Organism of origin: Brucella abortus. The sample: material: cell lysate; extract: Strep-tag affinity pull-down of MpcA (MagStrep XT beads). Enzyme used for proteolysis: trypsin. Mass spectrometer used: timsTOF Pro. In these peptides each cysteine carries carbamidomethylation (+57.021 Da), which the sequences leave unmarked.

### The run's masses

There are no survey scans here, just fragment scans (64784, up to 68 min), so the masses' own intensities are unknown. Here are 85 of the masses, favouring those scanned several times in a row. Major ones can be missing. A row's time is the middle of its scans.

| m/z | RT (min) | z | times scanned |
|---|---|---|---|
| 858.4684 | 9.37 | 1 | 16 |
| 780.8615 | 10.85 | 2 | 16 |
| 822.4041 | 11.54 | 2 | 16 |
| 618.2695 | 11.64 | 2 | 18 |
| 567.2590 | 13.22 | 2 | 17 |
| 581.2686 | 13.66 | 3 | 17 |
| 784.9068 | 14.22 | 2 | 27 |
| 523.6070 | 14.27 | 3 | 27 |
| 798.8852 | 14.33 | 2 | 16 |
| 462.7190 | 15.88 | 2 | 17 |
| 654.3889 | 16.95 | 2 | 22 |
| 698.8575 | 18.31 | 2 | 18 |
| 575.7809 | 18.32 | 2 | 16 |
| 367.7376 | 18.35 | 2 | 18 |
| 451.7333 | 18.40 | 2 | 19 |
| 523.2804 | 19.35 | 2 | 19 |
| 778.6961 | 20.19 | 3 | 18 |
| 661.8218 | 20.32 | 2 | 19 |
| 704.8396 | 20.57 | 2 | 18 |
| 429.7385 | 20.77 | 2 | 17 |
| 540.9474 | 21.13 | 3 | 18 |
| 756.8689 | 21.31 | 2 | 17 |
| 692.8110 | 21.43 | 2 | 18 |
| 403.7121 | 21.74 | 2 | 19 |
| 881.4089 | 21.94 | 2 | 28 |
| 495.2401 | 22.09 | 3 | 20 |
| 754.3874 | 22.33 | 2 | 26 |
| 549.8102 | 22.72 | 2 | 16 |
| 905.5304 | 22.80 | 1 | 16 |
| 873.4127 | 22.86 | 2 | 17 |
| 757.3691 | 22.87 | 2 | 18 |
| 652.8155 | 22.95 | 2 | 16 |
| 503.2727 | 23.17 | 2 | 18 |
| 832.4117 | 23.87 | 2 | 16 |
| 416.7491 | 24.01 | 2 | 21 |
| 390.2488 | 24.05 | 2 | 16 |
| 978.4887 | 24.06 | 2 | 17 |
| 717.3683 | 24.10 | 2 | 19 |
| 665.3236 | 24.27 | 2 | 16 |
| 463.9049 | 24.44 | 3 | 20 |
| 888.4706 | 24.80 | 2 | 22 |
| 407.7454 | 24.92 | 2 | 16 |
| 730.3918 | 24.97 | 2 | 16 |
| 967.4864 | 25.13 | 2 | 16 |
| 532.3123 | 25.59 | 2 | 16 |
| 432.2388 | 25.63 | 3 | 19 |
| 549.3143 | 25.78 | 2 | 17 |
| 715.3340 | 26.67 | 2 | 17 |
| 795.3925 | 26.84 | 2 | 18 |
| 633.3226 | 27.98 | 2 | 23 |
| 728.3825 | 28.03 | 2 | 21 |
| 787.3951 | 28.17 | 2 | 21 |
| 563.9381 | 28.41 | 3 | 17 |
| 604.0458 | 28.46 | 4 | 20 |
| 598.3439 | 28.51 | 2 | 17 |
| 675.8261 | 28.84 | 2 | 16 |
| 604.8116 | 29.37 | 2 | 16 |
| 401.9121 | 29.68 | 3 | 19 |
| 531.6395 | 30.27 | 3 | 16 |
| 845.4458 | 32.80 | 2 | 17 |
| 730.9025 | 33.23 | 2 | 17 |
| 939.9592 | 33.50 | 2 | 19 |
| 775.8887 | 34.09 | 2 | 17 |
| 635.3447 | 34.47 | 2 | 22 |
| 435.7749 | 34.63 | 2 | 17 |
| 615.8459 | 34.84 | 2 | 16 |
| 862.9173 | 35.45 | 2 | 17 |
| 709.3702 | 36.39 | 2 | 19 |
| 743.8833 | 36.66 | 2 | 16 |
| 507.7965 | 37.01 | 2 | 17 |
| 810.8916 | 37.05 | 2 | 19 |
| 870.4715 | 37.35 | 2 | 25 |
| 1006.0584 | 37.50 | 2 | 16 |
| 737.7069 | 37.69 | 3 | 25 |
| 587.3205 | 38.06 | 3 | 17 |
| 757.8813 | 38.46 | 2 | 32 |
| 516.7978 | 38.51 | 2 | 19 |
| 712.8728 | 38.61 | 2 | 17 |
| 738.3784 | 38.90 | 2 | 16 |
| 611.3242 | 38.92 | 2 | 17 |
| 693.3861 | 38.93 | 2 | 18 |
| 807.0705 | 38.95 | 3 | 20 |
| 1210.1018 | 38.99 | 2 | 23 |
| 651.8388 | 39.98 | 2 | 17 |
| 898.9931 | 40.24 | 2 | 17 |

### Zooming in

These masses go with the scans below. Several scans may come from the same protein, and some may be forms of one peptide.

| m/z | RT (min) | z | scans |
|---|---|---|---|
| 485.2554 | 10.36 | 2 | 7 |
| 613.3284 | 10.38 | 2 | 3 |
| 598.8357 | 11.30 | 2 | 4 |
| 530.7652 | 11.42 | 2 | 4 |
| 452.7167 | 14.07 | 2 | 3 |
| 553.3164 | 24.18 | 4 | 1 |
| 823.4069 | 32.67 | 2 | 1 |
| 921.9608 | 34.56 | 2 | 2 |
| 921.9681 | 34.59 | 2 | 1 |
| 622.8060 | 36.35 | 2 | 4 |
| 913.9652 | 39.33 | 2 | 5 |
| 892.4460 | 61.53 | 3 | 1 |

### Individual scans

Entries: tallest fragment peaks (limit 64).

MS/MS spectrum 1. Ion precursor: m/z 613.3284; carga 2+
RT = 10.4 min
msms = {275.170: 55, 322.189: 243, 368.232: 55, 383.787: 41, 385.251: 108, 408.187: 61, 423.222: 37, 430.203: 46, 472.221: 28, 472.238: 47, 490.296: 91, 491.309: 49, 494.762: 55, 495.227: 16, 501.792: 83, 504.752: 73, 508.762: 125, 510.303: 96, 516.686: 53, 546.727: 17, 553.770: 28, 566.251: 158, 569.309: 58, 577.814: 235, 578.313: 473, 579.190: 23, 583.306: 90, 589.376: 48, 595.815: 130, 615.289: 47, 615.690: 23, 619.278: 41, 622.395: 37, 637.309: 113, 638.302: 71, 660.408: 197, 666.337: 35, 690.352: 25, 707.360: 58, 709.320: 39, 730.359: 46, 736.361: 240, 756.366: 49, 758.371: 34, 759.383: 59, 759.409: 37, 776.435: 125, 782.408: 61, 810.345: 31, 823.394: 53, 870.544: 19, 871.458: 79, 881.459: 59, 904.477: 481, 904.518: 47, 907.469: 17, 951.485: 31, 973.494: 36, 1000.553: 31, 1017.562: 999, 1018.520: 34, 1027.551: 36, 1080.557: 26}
Peak labels: [(275.17, "y3"), (490.30, "y5"), (589.38, "y6"), (660.41, "y7"), (904.48, "y9"), (1017.56, "y10"), (577.81, "y11++"), (322.19, "b3"), (566.25, "b5"), (736.36, "b7"), (823.39, "b8"), (951.49, "b9"), (504.75, "b10++"), (569.31, "y11-NH3++"), (619.28, "b6-H2O")]
Candidate: AHIEDAVSKGAK
Match probability: 99%
Protein: GabD, succinate-semialdehyde dehydrogenase (gabD, Q57BN6)

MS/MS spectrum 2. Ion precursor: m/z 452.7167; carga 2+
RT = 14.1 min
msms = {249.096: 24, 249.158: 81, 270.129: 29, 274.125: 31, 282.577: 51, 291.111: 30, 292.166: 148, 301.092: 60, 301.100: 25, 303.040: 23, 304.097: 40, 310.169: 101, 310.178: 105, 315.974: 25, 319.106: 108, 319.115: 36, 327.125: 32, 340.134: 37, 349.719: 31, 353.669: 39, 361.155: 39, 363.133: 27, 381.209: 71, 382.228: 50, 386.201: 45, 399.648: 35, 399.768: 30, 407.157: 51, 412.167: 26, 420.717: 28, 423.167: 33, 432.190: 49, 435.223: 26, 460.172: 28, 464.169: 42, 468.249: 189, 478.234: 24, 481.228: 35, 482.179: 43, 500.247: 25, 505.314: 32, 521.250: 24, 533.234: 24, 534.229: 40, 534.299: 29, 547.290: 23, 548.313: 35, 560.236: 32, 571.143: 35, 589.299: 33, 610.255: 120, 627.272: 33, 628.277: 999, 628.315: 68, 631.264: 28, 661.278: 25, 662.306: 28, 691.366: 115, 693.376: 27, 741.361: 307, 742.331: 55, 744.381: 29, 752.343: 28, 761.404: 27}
Peak labels: [(310.18, "y2"), (381.21, "y3"), (468.25, "y4"), (628.28, "y5"), (741.36, "y6"), (292.17, "y2-H2O"), (249.16, "a2"), (301.10, "int. CSA-H2O"), (319.11, "int. CSA"), (361.16, "int. ICS"), (432.19, "int. ICSA")]
Candidate: YICSAYK
Match probability: 99%
Protein: GabD, succinate-semialdehyde dehydrogenase (gabD, Q57BN6)

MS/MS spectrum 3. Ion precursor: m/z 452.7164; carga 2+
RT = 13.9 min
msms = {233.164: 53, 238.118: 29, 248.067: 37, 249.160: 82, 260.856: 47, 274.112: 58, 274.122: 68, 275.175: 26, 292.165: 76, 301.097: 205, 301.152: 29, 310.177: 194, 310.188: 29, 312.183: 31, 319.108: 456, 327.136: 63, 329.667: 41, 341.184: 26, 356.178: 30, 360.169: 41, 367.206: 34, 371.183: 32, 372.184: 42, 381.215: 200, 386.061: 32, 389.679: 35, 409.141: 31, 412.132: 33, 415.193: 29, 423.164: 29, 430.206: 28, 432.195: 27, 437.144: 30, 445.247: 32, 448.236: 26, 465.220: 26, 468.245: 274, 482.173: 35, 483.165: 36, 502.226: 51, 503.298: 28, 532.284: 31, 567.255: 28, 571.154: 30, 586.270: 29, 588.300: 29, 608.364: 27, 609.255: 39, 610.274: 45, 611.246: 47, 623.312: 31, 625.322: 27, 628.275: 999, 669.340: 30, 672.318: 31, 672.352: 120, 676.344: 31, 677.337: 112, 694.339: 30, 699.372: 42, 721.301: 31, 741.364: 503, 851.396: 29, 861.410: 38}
The same precursor as scan 2 and at about the same time. The peaks in common include that scan's y2, y3, y4, y5 and y6.
Peak labels: [(310.18, "y2"), (381.22, "y3"), (468.25, "y4"), (628.28, "y5"), (741.36, "y6"), (371.18, "y6++"), (292.17, "y2-H2O"), (610.27, "y5-H2O"), (611.25, "y5-NH3"), (249.16, "a2"), (274.12, "int. IC"), (301.10, "int. CSA-H2O"), (319.11, "int. CSA"), (482.17, "int. CSAY")]
Candidate: YICSAYK
Match probability: 99%
Protein: GabD, succinate-semialdehyde dehydrogenase (gabD, Q57BN6)

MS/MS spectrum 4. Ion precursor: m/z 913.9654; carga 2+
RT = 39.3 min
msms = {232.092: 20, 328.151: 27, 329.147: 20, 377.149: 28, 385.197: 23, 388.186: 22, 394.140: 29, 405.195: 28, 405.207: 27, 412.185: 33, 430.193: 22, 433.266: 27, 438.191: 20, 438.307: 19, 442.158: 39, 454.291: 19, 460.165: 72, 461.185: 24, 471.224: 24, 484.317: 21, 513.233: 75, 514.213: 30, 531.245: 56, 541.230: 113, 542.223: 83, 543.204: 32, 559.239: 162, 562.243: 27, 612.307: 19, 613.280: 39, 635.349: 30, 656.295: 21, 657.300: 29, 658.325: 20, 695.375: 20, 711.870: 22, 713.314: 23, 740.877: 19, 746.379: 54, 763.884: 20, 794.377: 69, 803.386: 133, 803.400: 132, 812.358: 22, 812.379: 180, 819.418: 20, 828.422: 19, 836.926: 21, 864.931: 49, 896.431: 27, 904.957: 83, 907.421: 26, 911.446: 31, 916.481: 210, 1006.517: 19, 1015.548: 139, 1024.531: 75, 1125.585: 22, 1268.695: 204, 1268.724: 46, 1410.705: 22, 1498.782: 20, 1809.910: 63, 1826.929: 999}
Peak labels: [(405.20, "y3"), (746.38, "y6"), (803.40, "y7"), (916.48, "y8"), (1015.55, "y9"), (1268.70, "y12"), (1498.78, "y14"), (329.15, "b4"), (430.19, "b5"), (559.24, "b6"), (656.30, "b7"), (713.31, "b8"), (812.38, "b9"), (911.45, "b10"), (1024.53, "b11"), (412.19, "b5-H2O"), (541.23, "b6-H2O"), (794.38, "b9-H2O"), (1006.52, "b11-H2O"), (531.25, "a6"), (904.96, "p-H2O++"), (1826.93, "p"), (328.15, "int. TEP")]
Candidate: VGN[Deamidated]GTEPGVVIGPMIEEK
Match probability: 95%
Protein: GabD, succinate-semialdehyde dehydrogenase (gabD, Q57BN6)

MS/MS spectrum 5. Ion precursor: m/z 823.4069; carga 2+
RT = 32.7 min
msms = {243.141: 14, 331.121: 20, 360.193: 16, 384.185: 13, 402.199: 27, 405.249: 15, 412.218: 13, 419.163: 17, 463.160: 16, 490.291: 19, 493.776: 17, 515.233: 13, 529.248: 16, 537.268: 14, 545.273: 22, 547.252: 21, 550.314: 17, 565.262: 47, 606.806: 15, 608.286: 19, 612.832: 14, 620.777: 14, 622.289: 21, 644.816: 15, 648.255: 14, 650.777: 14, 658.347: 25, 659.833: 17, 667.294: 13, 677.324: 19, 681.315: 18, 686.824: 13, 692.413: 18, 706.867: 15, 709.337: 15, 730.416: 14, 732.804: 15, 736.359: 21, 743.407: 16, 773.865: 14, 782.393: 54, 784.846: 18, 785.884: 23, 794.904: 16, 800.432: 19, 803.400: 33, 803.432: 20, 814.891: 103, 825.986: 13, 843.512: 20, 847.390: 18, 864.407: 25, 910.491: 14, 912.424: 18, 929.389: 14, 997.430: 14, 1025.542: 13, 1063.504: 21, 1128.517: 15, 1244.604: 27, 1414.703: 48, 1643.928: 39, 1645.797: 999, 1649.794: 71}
Peak labels: [(490.29, "y4"), (782.39, "y6"), (1244.60, "y10"), (402.20, "b4"), (565.26, "b5"), (622.29, "b6"), (864.41, "b8"), (384.19, "b4-H2O"), (547.25, "b5-H2O"), (847.39, "b8-NH3"), (537.27, "a5"), (814.89, "p-NH3++"), (1645.80, "p")]
Candidate: EGSKYGIEEYLETK
Match probability: 90%
Protein: GabD, succinate-semialdehyde dehydrogenase (gabD, Q57BN6)

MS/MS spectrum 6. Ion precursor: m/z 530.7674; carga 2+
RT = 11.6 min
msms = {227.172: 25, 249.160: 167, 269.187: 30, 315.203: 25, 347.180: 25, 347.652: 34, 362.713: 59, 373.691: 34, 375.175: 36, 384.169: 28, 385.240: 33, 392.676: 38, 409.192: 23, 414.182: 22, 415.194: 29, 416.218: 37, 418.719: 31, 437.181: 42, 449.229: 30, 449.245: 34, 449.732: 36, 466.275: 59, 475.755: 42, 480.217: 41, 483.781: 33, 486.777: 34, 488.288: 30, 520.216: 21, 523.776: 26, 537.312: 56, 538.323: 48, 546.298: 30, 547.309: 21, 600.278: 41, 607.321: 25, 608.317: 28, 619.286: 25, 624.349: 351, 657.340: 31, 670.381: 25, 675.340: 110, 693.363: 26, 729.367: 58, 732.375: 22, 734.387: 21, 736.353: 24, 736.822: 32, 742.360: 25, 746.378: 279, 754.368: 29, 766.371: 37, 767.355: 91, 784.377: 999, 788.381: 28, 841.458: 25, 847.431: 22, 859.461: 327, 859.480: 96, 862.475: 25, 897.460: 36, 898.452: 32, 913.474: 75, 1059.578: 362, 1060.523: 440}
Relative to scan 2, the neutral mass is about 156.10 Da heavier. Moved by the same mass: that scan's y2 to 466.28 (y3 here), y3 to 537.31 (y4 here), y4 to 624.35 (y5 here), y5 to 784.38 (y6 here), y6 to 897.46 (y7 here).
Peak labels: [(466.28, "y3"), (537.31, "y4"), (624.35, "y5"), (784.38, "y6"), (897.46, "y7"), (449.23, "y7++"), (437.18, "b3"), (449.25, "y3-NH3"), (607.32, "y5-NH3"), (766.37, "y6-H2O"), (767.36, "y6-NH3"), (249.16, "a2"), (409.19, "a3"), (1060.52, "p")]
Candidate: YICSAYKR
Match probability: 99%
Protein: GabD, succinate-semialdehyde dehydrogenase (gabD, Q57BN6)
Probable co-eluting peptide: SILAERNEK [z=2] - b4 385.24, y4 546.30, b6 670.38, y5 675.34, y6 746.38, y7 859.46, b8 913.47

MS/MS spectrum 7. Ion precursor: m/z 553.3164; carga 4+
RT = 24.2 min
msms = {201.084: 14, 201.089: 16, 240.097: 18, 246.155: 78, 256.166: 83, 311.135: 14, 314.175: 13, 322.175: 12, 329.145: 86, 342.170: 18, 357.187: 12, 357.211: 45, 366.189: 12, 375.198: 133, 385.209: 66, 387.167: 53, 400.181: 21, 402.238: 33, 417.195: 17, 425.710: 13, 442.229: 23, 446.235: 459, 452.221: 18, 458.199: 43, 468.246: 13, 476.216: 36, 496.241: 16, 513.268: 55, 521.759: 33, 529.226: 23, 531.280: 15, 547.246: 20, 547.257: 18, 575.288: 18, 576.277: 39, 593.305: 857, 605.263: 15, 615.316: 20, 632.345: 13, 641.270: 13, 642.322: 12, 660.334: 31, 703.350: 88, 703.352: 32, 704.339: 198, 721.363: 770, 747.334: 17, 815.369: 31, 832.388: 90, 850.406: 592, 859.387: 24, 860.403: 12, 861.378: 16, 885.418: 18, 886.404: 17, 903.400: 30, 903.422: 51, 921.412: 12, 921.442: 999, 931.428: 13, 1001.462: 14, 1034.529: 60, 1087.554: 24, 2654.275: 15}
Peak labels: none
Candidate: unidentified
A peptide near this m/z would explain some peaks: ALAEQFAEAR [z=2] - y2 246.16, b3 256.17, y3 375.20, b4 385.21, y4 446.24, b5 513.27, y5 593.31, b6 660.33, y6 721.36, y7 850.41, y8 921.44, y9 1034.53

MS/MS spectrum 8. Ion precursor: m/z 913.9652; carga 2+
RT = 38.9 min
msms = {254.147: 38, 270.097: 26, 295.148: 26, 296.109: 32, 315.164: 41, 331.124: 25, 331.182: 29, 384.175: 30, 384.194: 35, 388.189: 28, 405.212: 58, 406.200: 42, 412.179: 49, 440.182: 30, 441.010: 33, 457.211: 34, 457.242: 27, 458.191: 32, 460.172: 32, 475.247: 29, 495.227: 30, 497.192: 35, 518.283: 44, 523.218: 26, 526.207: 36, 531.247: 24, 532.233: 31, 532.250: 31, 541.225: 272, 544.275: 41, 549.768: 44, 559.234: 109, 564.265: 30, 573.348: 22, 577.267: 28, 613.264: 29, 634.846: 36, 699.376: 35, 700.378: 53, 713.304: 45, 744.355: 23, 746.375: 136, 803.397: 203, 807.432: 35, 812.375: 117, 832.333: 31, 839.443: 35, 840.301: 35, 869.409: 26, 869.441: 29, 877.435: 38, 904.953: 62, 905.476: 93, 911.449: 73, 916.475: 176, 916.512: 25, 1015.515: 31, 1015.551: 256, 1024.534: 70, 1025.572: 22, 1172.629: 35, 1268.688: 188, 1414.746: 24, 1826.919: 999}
The same precursor as scan 4 and at about the same time. The peaks in common include that scan's b9, b10, b11, y6, y7, y8, y9 and y12.
Peak labels: [(518.28, "y4"), (746.38, "y6"), (803.40, "y7"), (916.48, "y8"), (1015.55, "y9"), (1268.69, "y12"), (634.85, "y12++"), (699.38, "y13++"), (559.23, "b6"), (713.30, "b8"), (812.38, "b9"), (911.45, "b10"), (1024.53, "b11"), (412.18, "b5-H2O"), (541.23, "b6-H2O"), (904.95, "p-H2O++"), (1826.92, "p"), (254.15, "int. PGV"), (331.12, "int. GN[Deamidated]GT")]
Candidate: VGN[Deamidated]GTEPGVVIGPMIEEK
Match probability: 85%
Protein: GabD, succinate-semialdehyde dehydrogenase (gabD, Q57BN6)

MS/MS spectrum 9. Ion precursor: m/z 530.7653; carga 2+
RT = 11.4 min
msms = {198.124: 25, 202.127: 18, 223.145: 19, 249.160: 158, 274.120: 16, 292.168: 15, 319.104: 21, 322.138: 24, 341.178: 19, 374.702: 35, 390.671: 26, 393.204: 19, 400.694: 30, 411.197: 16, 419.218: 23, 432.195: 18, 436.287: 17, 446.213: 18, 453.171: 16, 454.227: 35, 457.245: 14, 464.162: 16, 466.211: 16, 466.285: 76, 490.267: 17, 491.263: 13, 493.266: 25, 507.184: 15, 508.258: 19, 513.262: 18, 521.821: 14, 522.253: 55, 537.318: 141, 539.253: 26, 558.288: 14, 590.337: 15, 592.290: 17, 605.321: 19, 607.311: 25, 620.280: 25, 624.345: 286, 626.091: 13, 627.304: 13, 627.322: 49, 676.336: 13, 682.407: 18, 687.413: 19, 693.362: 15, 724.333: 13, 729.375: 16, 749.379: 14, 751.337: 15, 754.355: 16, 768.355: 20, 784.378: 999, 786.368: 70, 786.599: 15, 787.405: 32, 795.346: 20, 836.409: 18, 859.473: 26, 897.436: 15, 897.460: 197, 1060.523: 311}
Same precursor as scan 6 and at about the same time. Shared peaks include that scan's y3, y4, y5, y6 and y7.
Peak labels: [(466.29, "y3"), (537.32, "y4"), (624.35, "y5"), (784.38, "y6"), (897.46, "y7"), (607.31, "y5-NH3"), (249.16, "a2"), (522.25, "p-NH3++"), (1060.52, "p"), (274.12, "int. IC"), (292.17, "int. YK"), (322.14, "int. SAY")]
Candidate: YICSAYKR
Match probability: 99%
Protein: GabD, succinate-semialdehyde dehydrogenase (gabD, Q57BN6)

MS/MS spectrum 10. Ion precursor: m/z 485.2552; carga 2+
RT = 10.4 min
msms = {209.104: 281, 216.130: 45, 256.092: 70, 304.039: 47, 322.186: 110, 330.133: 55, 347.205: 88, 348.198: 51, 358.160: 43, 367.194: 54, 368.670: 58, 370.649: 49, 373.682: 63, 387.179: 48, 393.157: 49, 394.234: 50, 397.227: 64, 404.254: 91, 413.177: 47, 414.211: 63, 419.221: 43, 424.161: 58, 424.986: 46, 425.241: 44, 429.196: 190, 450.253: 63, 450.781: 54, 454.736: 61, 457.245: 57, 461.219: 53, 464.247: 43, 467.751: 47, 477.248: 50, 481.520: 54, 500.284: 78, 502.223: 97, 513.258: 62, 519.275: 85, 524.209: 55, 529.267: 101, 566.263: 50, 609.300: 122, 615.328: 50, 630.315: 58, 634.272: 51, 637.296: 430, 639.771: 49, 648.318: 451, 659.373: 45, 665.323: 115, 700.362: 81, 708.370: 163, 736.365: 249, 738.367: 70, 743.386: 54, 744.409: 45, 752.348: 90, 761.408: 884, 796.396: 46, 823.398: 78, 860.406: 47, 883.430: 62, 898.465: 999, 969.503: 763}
Compared with scan 1, the neutral mass is about 256.15 Da lighter. Recurring here: scan 1's b3, b5, b7 and b8. Shifted by that mass: that scan's y7 to 404.25 (y4 here), y9 to 648.32 (y6 here), y10 to 761.41 (y7 here).
Peak labels: [(404.25, "y4"), (519.28, "y5"), (648.32, "y6"), (761.41, "y7"), (898.47, "y8"), (209.10, "b2"), (322.19, "b3"), (566.26, "b5"), (637.30, "b6"), (736.37, "b7"), (823.40, "b8"), (630.32, "y6-H2O"), (743.39, "y7-H2O"), (609.30, "a6"), (708.37, "a7"), (969.50, "p"), (358.16, "int. IED"), (429.20, "int. IEDA")]
Candidate: AHIEDAVSK
Match probability: 99%
Protein: GabD, succinate-semialdehyde dehydrogenase (gabD, Q57BN6)

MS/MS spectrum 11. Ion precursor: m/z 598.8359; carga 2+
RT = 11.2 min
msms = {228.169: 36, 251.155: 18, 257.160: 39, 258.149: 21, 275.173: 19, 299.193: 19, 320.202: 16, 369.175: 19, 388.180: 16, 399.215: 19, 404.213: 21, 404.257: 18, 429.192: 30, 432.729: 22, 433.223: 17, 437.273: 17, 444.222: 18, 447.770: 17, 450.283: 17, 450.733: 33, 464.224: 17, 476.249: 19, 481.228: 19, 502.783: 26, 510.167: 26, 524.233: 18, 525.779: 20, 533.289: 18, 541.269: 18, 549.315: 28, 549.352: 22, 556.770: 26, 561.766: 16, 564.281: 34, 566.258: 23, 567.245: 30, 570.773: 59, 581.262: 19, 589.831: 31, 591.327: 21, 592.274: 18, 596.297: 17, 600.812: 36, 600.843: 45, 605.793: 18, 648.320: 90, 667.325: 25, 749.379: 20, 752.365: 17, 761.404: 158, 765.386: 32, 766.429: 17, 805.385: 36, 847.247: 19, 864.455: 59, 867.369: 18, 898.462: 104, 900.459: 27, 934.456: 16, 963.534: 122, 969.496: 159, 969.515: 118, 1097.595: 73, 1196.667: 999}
Against scan 10, the neutral mass is about 227.16 Da heavier. Recurring here: scan 10's y4, y6, y7 and y8. Shifted by that mass: scan 10's b3 to 549.35 (b5 here), b6 to 864.46 (b8 here), b7 to 963.53 (b9 here).
Peak labels: [(404.26, "y4"), (648.32, "y6"), (761.40, "y7"), (898.46, "y8"), (969.50, "y9"), (1097.60, "y10"), (228.17, "b2"), (549.35, "b5"), (864.46, "b8"), (432.73, "b8++"), (963.53, "b9"), (525.78, "b10++"), (476.25, "y9-H2O++"), (589.83, "p-H2O++"), (1196.67, "p"), (450.28, "int. KAHI")]
Candidate: VKAHIEDAVSK
Match probability: 99%
Protein: GabD, succinate-semialdehyde dehydrogenase (gabD, Q57BN6)

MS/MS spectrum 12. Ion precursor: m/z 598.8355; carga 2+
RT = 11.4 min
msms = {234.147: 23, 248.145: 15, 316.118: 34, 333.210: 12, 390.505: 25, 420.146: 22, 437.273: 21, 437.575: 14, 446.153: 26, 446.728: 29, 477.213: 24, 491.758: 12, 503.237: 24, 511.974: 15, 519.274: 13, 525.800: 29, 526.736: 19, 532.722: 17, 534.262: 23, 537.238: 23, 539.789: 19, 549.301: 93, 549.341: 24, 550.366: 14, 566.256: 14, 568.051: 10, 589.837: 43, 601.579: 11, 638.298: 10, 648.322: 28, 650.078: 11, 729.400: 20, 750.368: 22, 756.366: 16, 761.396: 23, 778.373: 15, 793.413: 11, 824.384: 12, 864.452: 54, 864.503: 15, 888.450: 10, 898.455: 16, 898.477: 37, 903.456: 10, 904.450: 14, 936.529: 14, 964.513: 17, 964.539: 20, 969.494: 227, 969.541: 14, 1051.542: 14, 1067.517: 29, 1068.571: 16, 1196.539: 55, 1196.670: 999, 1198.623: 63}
Same precursor as scan 11 and at about the same time. The peaks in common include scan 11's b5, b8, y6, y7, y8 and y9.
Peak labels: [(234.15, "y2"), (333.21, "y3"), (519.27, "y5"), (648.32, "y6"), (761.40, "y7"), (898.46, "y8"), (969.49, "y9"), (549.30, "y10++"), (549.34, "b5"), (793.41, "b7"), (864.45, "b8")]
Candidate: VKAHIEDAVSK
Match probability: 99%
Protein: GabD, succinate-semialdehyde dehydrogenase (gabD, Q57BN6)

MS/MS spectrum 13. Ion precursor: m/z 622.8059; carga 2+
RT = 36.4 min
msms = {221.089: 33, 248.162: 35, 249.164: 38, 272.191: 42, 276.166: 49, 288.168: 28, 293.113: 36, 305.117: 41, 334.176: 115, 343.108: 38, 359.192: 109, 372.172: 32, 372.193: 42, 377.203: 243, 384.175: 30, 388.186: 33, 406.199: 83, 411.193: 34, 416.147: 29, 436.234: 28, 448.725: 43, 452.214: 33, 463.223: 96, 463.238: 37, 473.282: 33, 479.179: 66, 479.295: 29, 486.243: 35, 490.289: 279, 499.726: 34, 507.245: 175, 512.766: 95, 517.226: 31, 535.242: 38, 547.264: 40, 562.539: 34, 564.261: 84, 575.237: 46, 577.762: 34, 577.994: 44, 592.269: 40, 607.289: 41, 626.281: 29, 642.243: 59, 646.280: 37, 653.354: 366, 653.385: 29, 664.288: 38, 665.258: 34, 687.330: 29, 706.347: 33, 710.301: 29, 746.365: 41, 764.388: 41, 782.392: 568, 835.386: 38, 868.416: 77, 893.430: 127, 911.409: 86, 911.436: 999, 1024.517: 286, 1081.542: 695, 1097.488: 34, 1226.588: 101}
Against scan 5, this peptide measures about 401.20 Da lighter. Recurring here: that scan's y4 and y6. Shifted by that mass: that scan's b6 to 221.09 (b2 here).
Peak labels: [(248.16, "y2"), (377.20, "y3"), (490.29, "y4"), (653.35, "y5"), (782.39, "y6"), (911.44, "y7"), (1024.52, "y8"), (512.77, "y8++"), (1081.54, "y9"), (221.09, "b2"), (334.18, "b3"), (463.22, "b4"), (592.27, "b5"), (868.42, "b7"), (359.19, "y3-H2O"), (764.39, "y6-H2O"), (893.43, "y7-H2O"), (293.11, "int. EY"), (388.19, "int. EYL-H2O"), (406.20, "int. EYL"), (507.25, "int. YLET"), (535.24, "int. IEEY")]
Candidate: YGIEEYLETK
Match probability: 99%
Protein: GabD, succinate-semialdehyde dehydrogenase (gabD, Q57BN6)

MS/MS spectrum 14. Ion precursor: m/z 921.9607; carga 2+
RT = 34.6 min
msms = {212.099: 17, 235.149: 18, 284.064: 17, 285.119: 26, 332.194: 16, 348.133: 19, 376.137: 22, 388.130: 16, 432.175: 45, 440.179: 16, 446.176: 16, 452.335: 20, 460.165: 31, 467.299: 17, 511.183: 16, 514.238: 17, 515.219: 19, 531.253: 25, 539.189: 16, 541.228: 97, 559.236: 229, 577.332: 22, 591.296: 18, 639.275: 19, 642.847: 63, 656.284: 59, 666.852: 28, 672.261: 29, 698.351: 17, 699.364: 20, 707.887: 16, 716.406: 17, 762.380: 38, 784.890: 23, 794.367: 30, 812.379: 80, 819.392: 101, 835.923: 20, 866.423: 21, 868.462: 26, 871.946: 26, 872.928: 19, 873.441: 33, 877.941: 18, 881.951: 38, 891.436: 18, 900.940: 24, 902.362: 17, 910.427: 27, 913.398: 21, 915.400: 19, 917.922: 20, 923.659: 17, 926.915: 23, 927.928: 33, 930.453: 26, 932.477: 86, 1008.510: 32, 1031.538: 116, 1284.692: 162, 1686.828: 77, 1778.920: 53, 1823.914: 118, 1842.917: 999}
Against scan 4, the neutral mass is about 15.99 Da heavier. The peaks in common include that scan's b6, b7 and b9. Moved by the same mass: that scan's y7 to 819.39, y8 to 932.48, y9 to 1031.54, y12 to 1284.69.
Peak labels: [(819.39, "y7"), (932.48, "y8"), (1031.54, "y9"), (1284.69, "y12"), (642.85, "y12++"), (1686.83, "y16"), (559.24, "b6"), (656.28, "b7"), (812.38, "b9"), (541.23, "b6-H2O"), (794.37, "b9-H2O"), (1842.92, "p")]
Candidate: VGN[Deamidated]GTEPGVVIGPM[Oxidation]IEEK
Match probability: 85%
Protein: GabD, succinate-semialdehyde dehydrogenase (gabD, Q57BN6)

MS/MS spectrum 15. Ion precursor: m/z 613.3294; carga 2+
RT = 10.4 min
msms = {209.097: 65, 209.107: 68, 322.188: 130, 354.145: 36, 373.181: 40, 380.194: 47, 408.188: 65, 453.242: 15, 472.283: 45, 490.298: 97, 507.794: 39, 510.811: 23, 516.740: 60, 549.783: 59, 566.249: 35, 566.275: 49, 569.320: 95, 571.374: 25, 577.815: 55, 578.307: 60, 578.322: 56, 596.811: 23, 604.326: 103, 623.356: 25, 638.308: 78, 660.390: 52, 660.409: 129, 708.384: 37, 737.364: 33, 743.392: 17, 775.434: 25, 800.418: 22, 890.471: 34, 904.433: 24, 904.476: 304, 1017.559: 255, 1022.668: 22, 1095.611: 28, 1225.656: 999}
The same precursor as scan 1 and at about the same time. Recurring here: scan 1's b3, y5, y7, y9, y10 and y11++.
Peak labels: [(490.30, "y5"), (660.41, "y7"), (775.43, "y8"), (904.48, "y9"), (1017.56, "y10"), (577.82, "y11++"), (209.11, "b2"), (322.19, "b3"), (472.28, "y5-H2O"), (604.33, "p-H2O++"), (1225.66, "p"), (380.19, "int. HIE"), (578.32, "y11++ iso1")]
Candidate: AHIEDAVSKGAK
Match probability: 99%
Protein: GabD, succinate-semialdehyde dehydrogenase (gabD, Q57BN6)

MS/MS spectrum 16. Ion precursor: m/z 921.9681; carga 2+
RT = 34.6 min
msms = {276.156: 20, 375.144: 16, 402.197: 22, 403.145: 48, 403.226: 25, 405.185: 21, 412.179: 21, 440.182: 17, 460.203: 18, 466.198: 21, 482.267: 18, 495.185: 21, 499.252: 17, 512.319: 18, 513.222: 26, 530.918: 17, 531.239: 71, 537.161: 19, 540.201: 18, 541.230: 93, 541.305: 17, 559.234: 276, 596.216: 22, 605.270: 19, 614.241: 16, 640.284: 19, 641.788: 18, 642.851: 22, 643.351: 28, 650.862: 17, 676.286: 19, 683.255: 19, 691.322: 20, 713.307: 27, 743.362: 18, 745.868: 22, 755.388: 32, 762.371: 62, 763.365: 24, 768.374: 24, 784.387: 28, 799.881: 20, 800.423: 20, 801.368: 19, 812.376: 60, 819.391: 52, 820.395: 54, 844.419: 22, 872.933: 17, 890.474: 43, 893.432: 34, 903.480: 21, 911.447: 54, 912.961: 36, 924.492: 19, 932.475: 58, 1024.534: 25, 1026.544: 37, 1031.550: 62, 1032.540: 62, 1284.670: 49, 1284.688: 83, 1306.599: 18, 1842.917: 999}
Same precursor as scan 14 and at about the same time. The peaks in common include scan 14's b6, b9, y7, y8, y9, y12 and y12++.
Peak labels: [(276.16, "y2"), (762.37, "y6"), (819.39, "y7"), (932.48, "y8"), (1031.55, "y9"), (1284.69, "y12"), (642.85, "y12++"), (559.23, "b6"), (713.31, "b8"), (812.38, "b9"), (911.45, "b10"), (1024.53, "b11"), (412.18, "b5-H2O"), (541.23, "b6-H2O"), (893.43, "b10-H2O"), (531.24, "a6"), (784.39, "a9"), (912.96, "p-H2O++"), (1842.92, "p"), (403.15, "int. N[Deamidated]GTE"), (643.35, "y12++ iso1"), (820.40, "y7 iso1")]
Candidate: VGN[Deamidated]GTEPGVVIGPM[Oxidation]IEEK
Match probability: 85%
Protein: GabD, succinate-semialdehyde dehydrogenase (gabD, Q57BN6)

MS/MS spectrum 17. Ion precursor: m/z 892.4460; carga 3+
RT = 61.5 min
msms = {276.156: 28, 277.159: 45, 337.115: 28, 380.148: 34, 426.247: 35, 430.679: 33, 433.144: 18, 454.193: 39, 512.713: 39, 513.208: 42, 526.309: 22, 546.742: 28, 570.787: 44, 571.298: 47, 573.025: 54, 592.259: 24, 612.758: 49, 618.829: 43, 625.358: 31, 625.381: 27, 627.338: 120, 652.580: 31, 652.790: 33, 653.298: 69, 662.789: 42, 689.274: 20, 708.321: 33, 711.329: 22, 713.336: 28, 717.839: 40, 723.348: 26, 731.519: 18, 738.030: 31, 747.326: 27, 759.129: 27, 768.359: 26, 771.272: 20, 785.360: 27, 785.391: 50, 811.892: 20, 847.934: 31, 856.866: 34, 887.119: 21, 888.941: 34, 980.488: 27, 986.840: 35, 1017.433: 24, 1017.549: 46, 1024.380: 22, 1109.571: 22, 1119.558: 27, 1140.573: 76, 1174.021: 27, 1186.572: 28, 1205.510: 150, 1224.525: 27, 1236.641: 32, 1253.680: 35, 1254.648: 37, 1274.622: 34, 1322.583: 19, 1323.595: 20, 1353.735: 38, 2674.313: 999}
Peak labels: none
Candidate: no confident match

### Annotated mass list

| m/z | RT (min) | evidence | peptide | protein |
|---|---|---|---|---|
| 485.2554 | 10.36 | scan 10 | AHIEDAVSK | gabD |
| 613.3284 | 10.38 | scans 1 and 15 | AHIEDAVSKGAK | gabD |
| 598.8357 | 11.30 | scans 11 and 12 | VKAHIEDAVSK | gabD |
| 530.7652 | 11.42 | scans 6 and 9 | YICSAYKR | gabD |
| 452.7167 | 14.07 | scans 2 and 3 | YICSAYK | gabD |
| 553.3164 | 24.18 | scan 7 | not assigned | - |
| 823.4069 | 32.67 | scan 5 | EGSKYGIEEYLETK | gabD |
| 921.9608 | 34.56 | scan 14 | VGN[Deamidated]GTEPGVVIGPM[Oxidation]IEEK | gabD |
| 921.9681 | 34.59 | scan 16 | VGN[Deamidated]GTEPGVVIGPM[Oxidation]IEEK | gabD |
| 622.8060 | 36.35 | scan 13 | YGIEEYLETK | gabD |
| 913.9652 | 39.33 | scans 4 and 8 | VGN[Deamidated]GTEPGVVIGPMIEEK | gabD |
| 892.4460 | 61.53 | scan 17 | not assigned | - |

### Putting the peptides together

- Scans 1, 2, 3, 4, 5, 6, 8, 9, 10, 11, 12, 13, 14, 15 and 16: 8 peptides of GabD, succinate-semialdehyde dehydrogenase (gabD, Q57BN6). These scans cover residues 319-336, 341-354 and 462-483 of its 483 residues.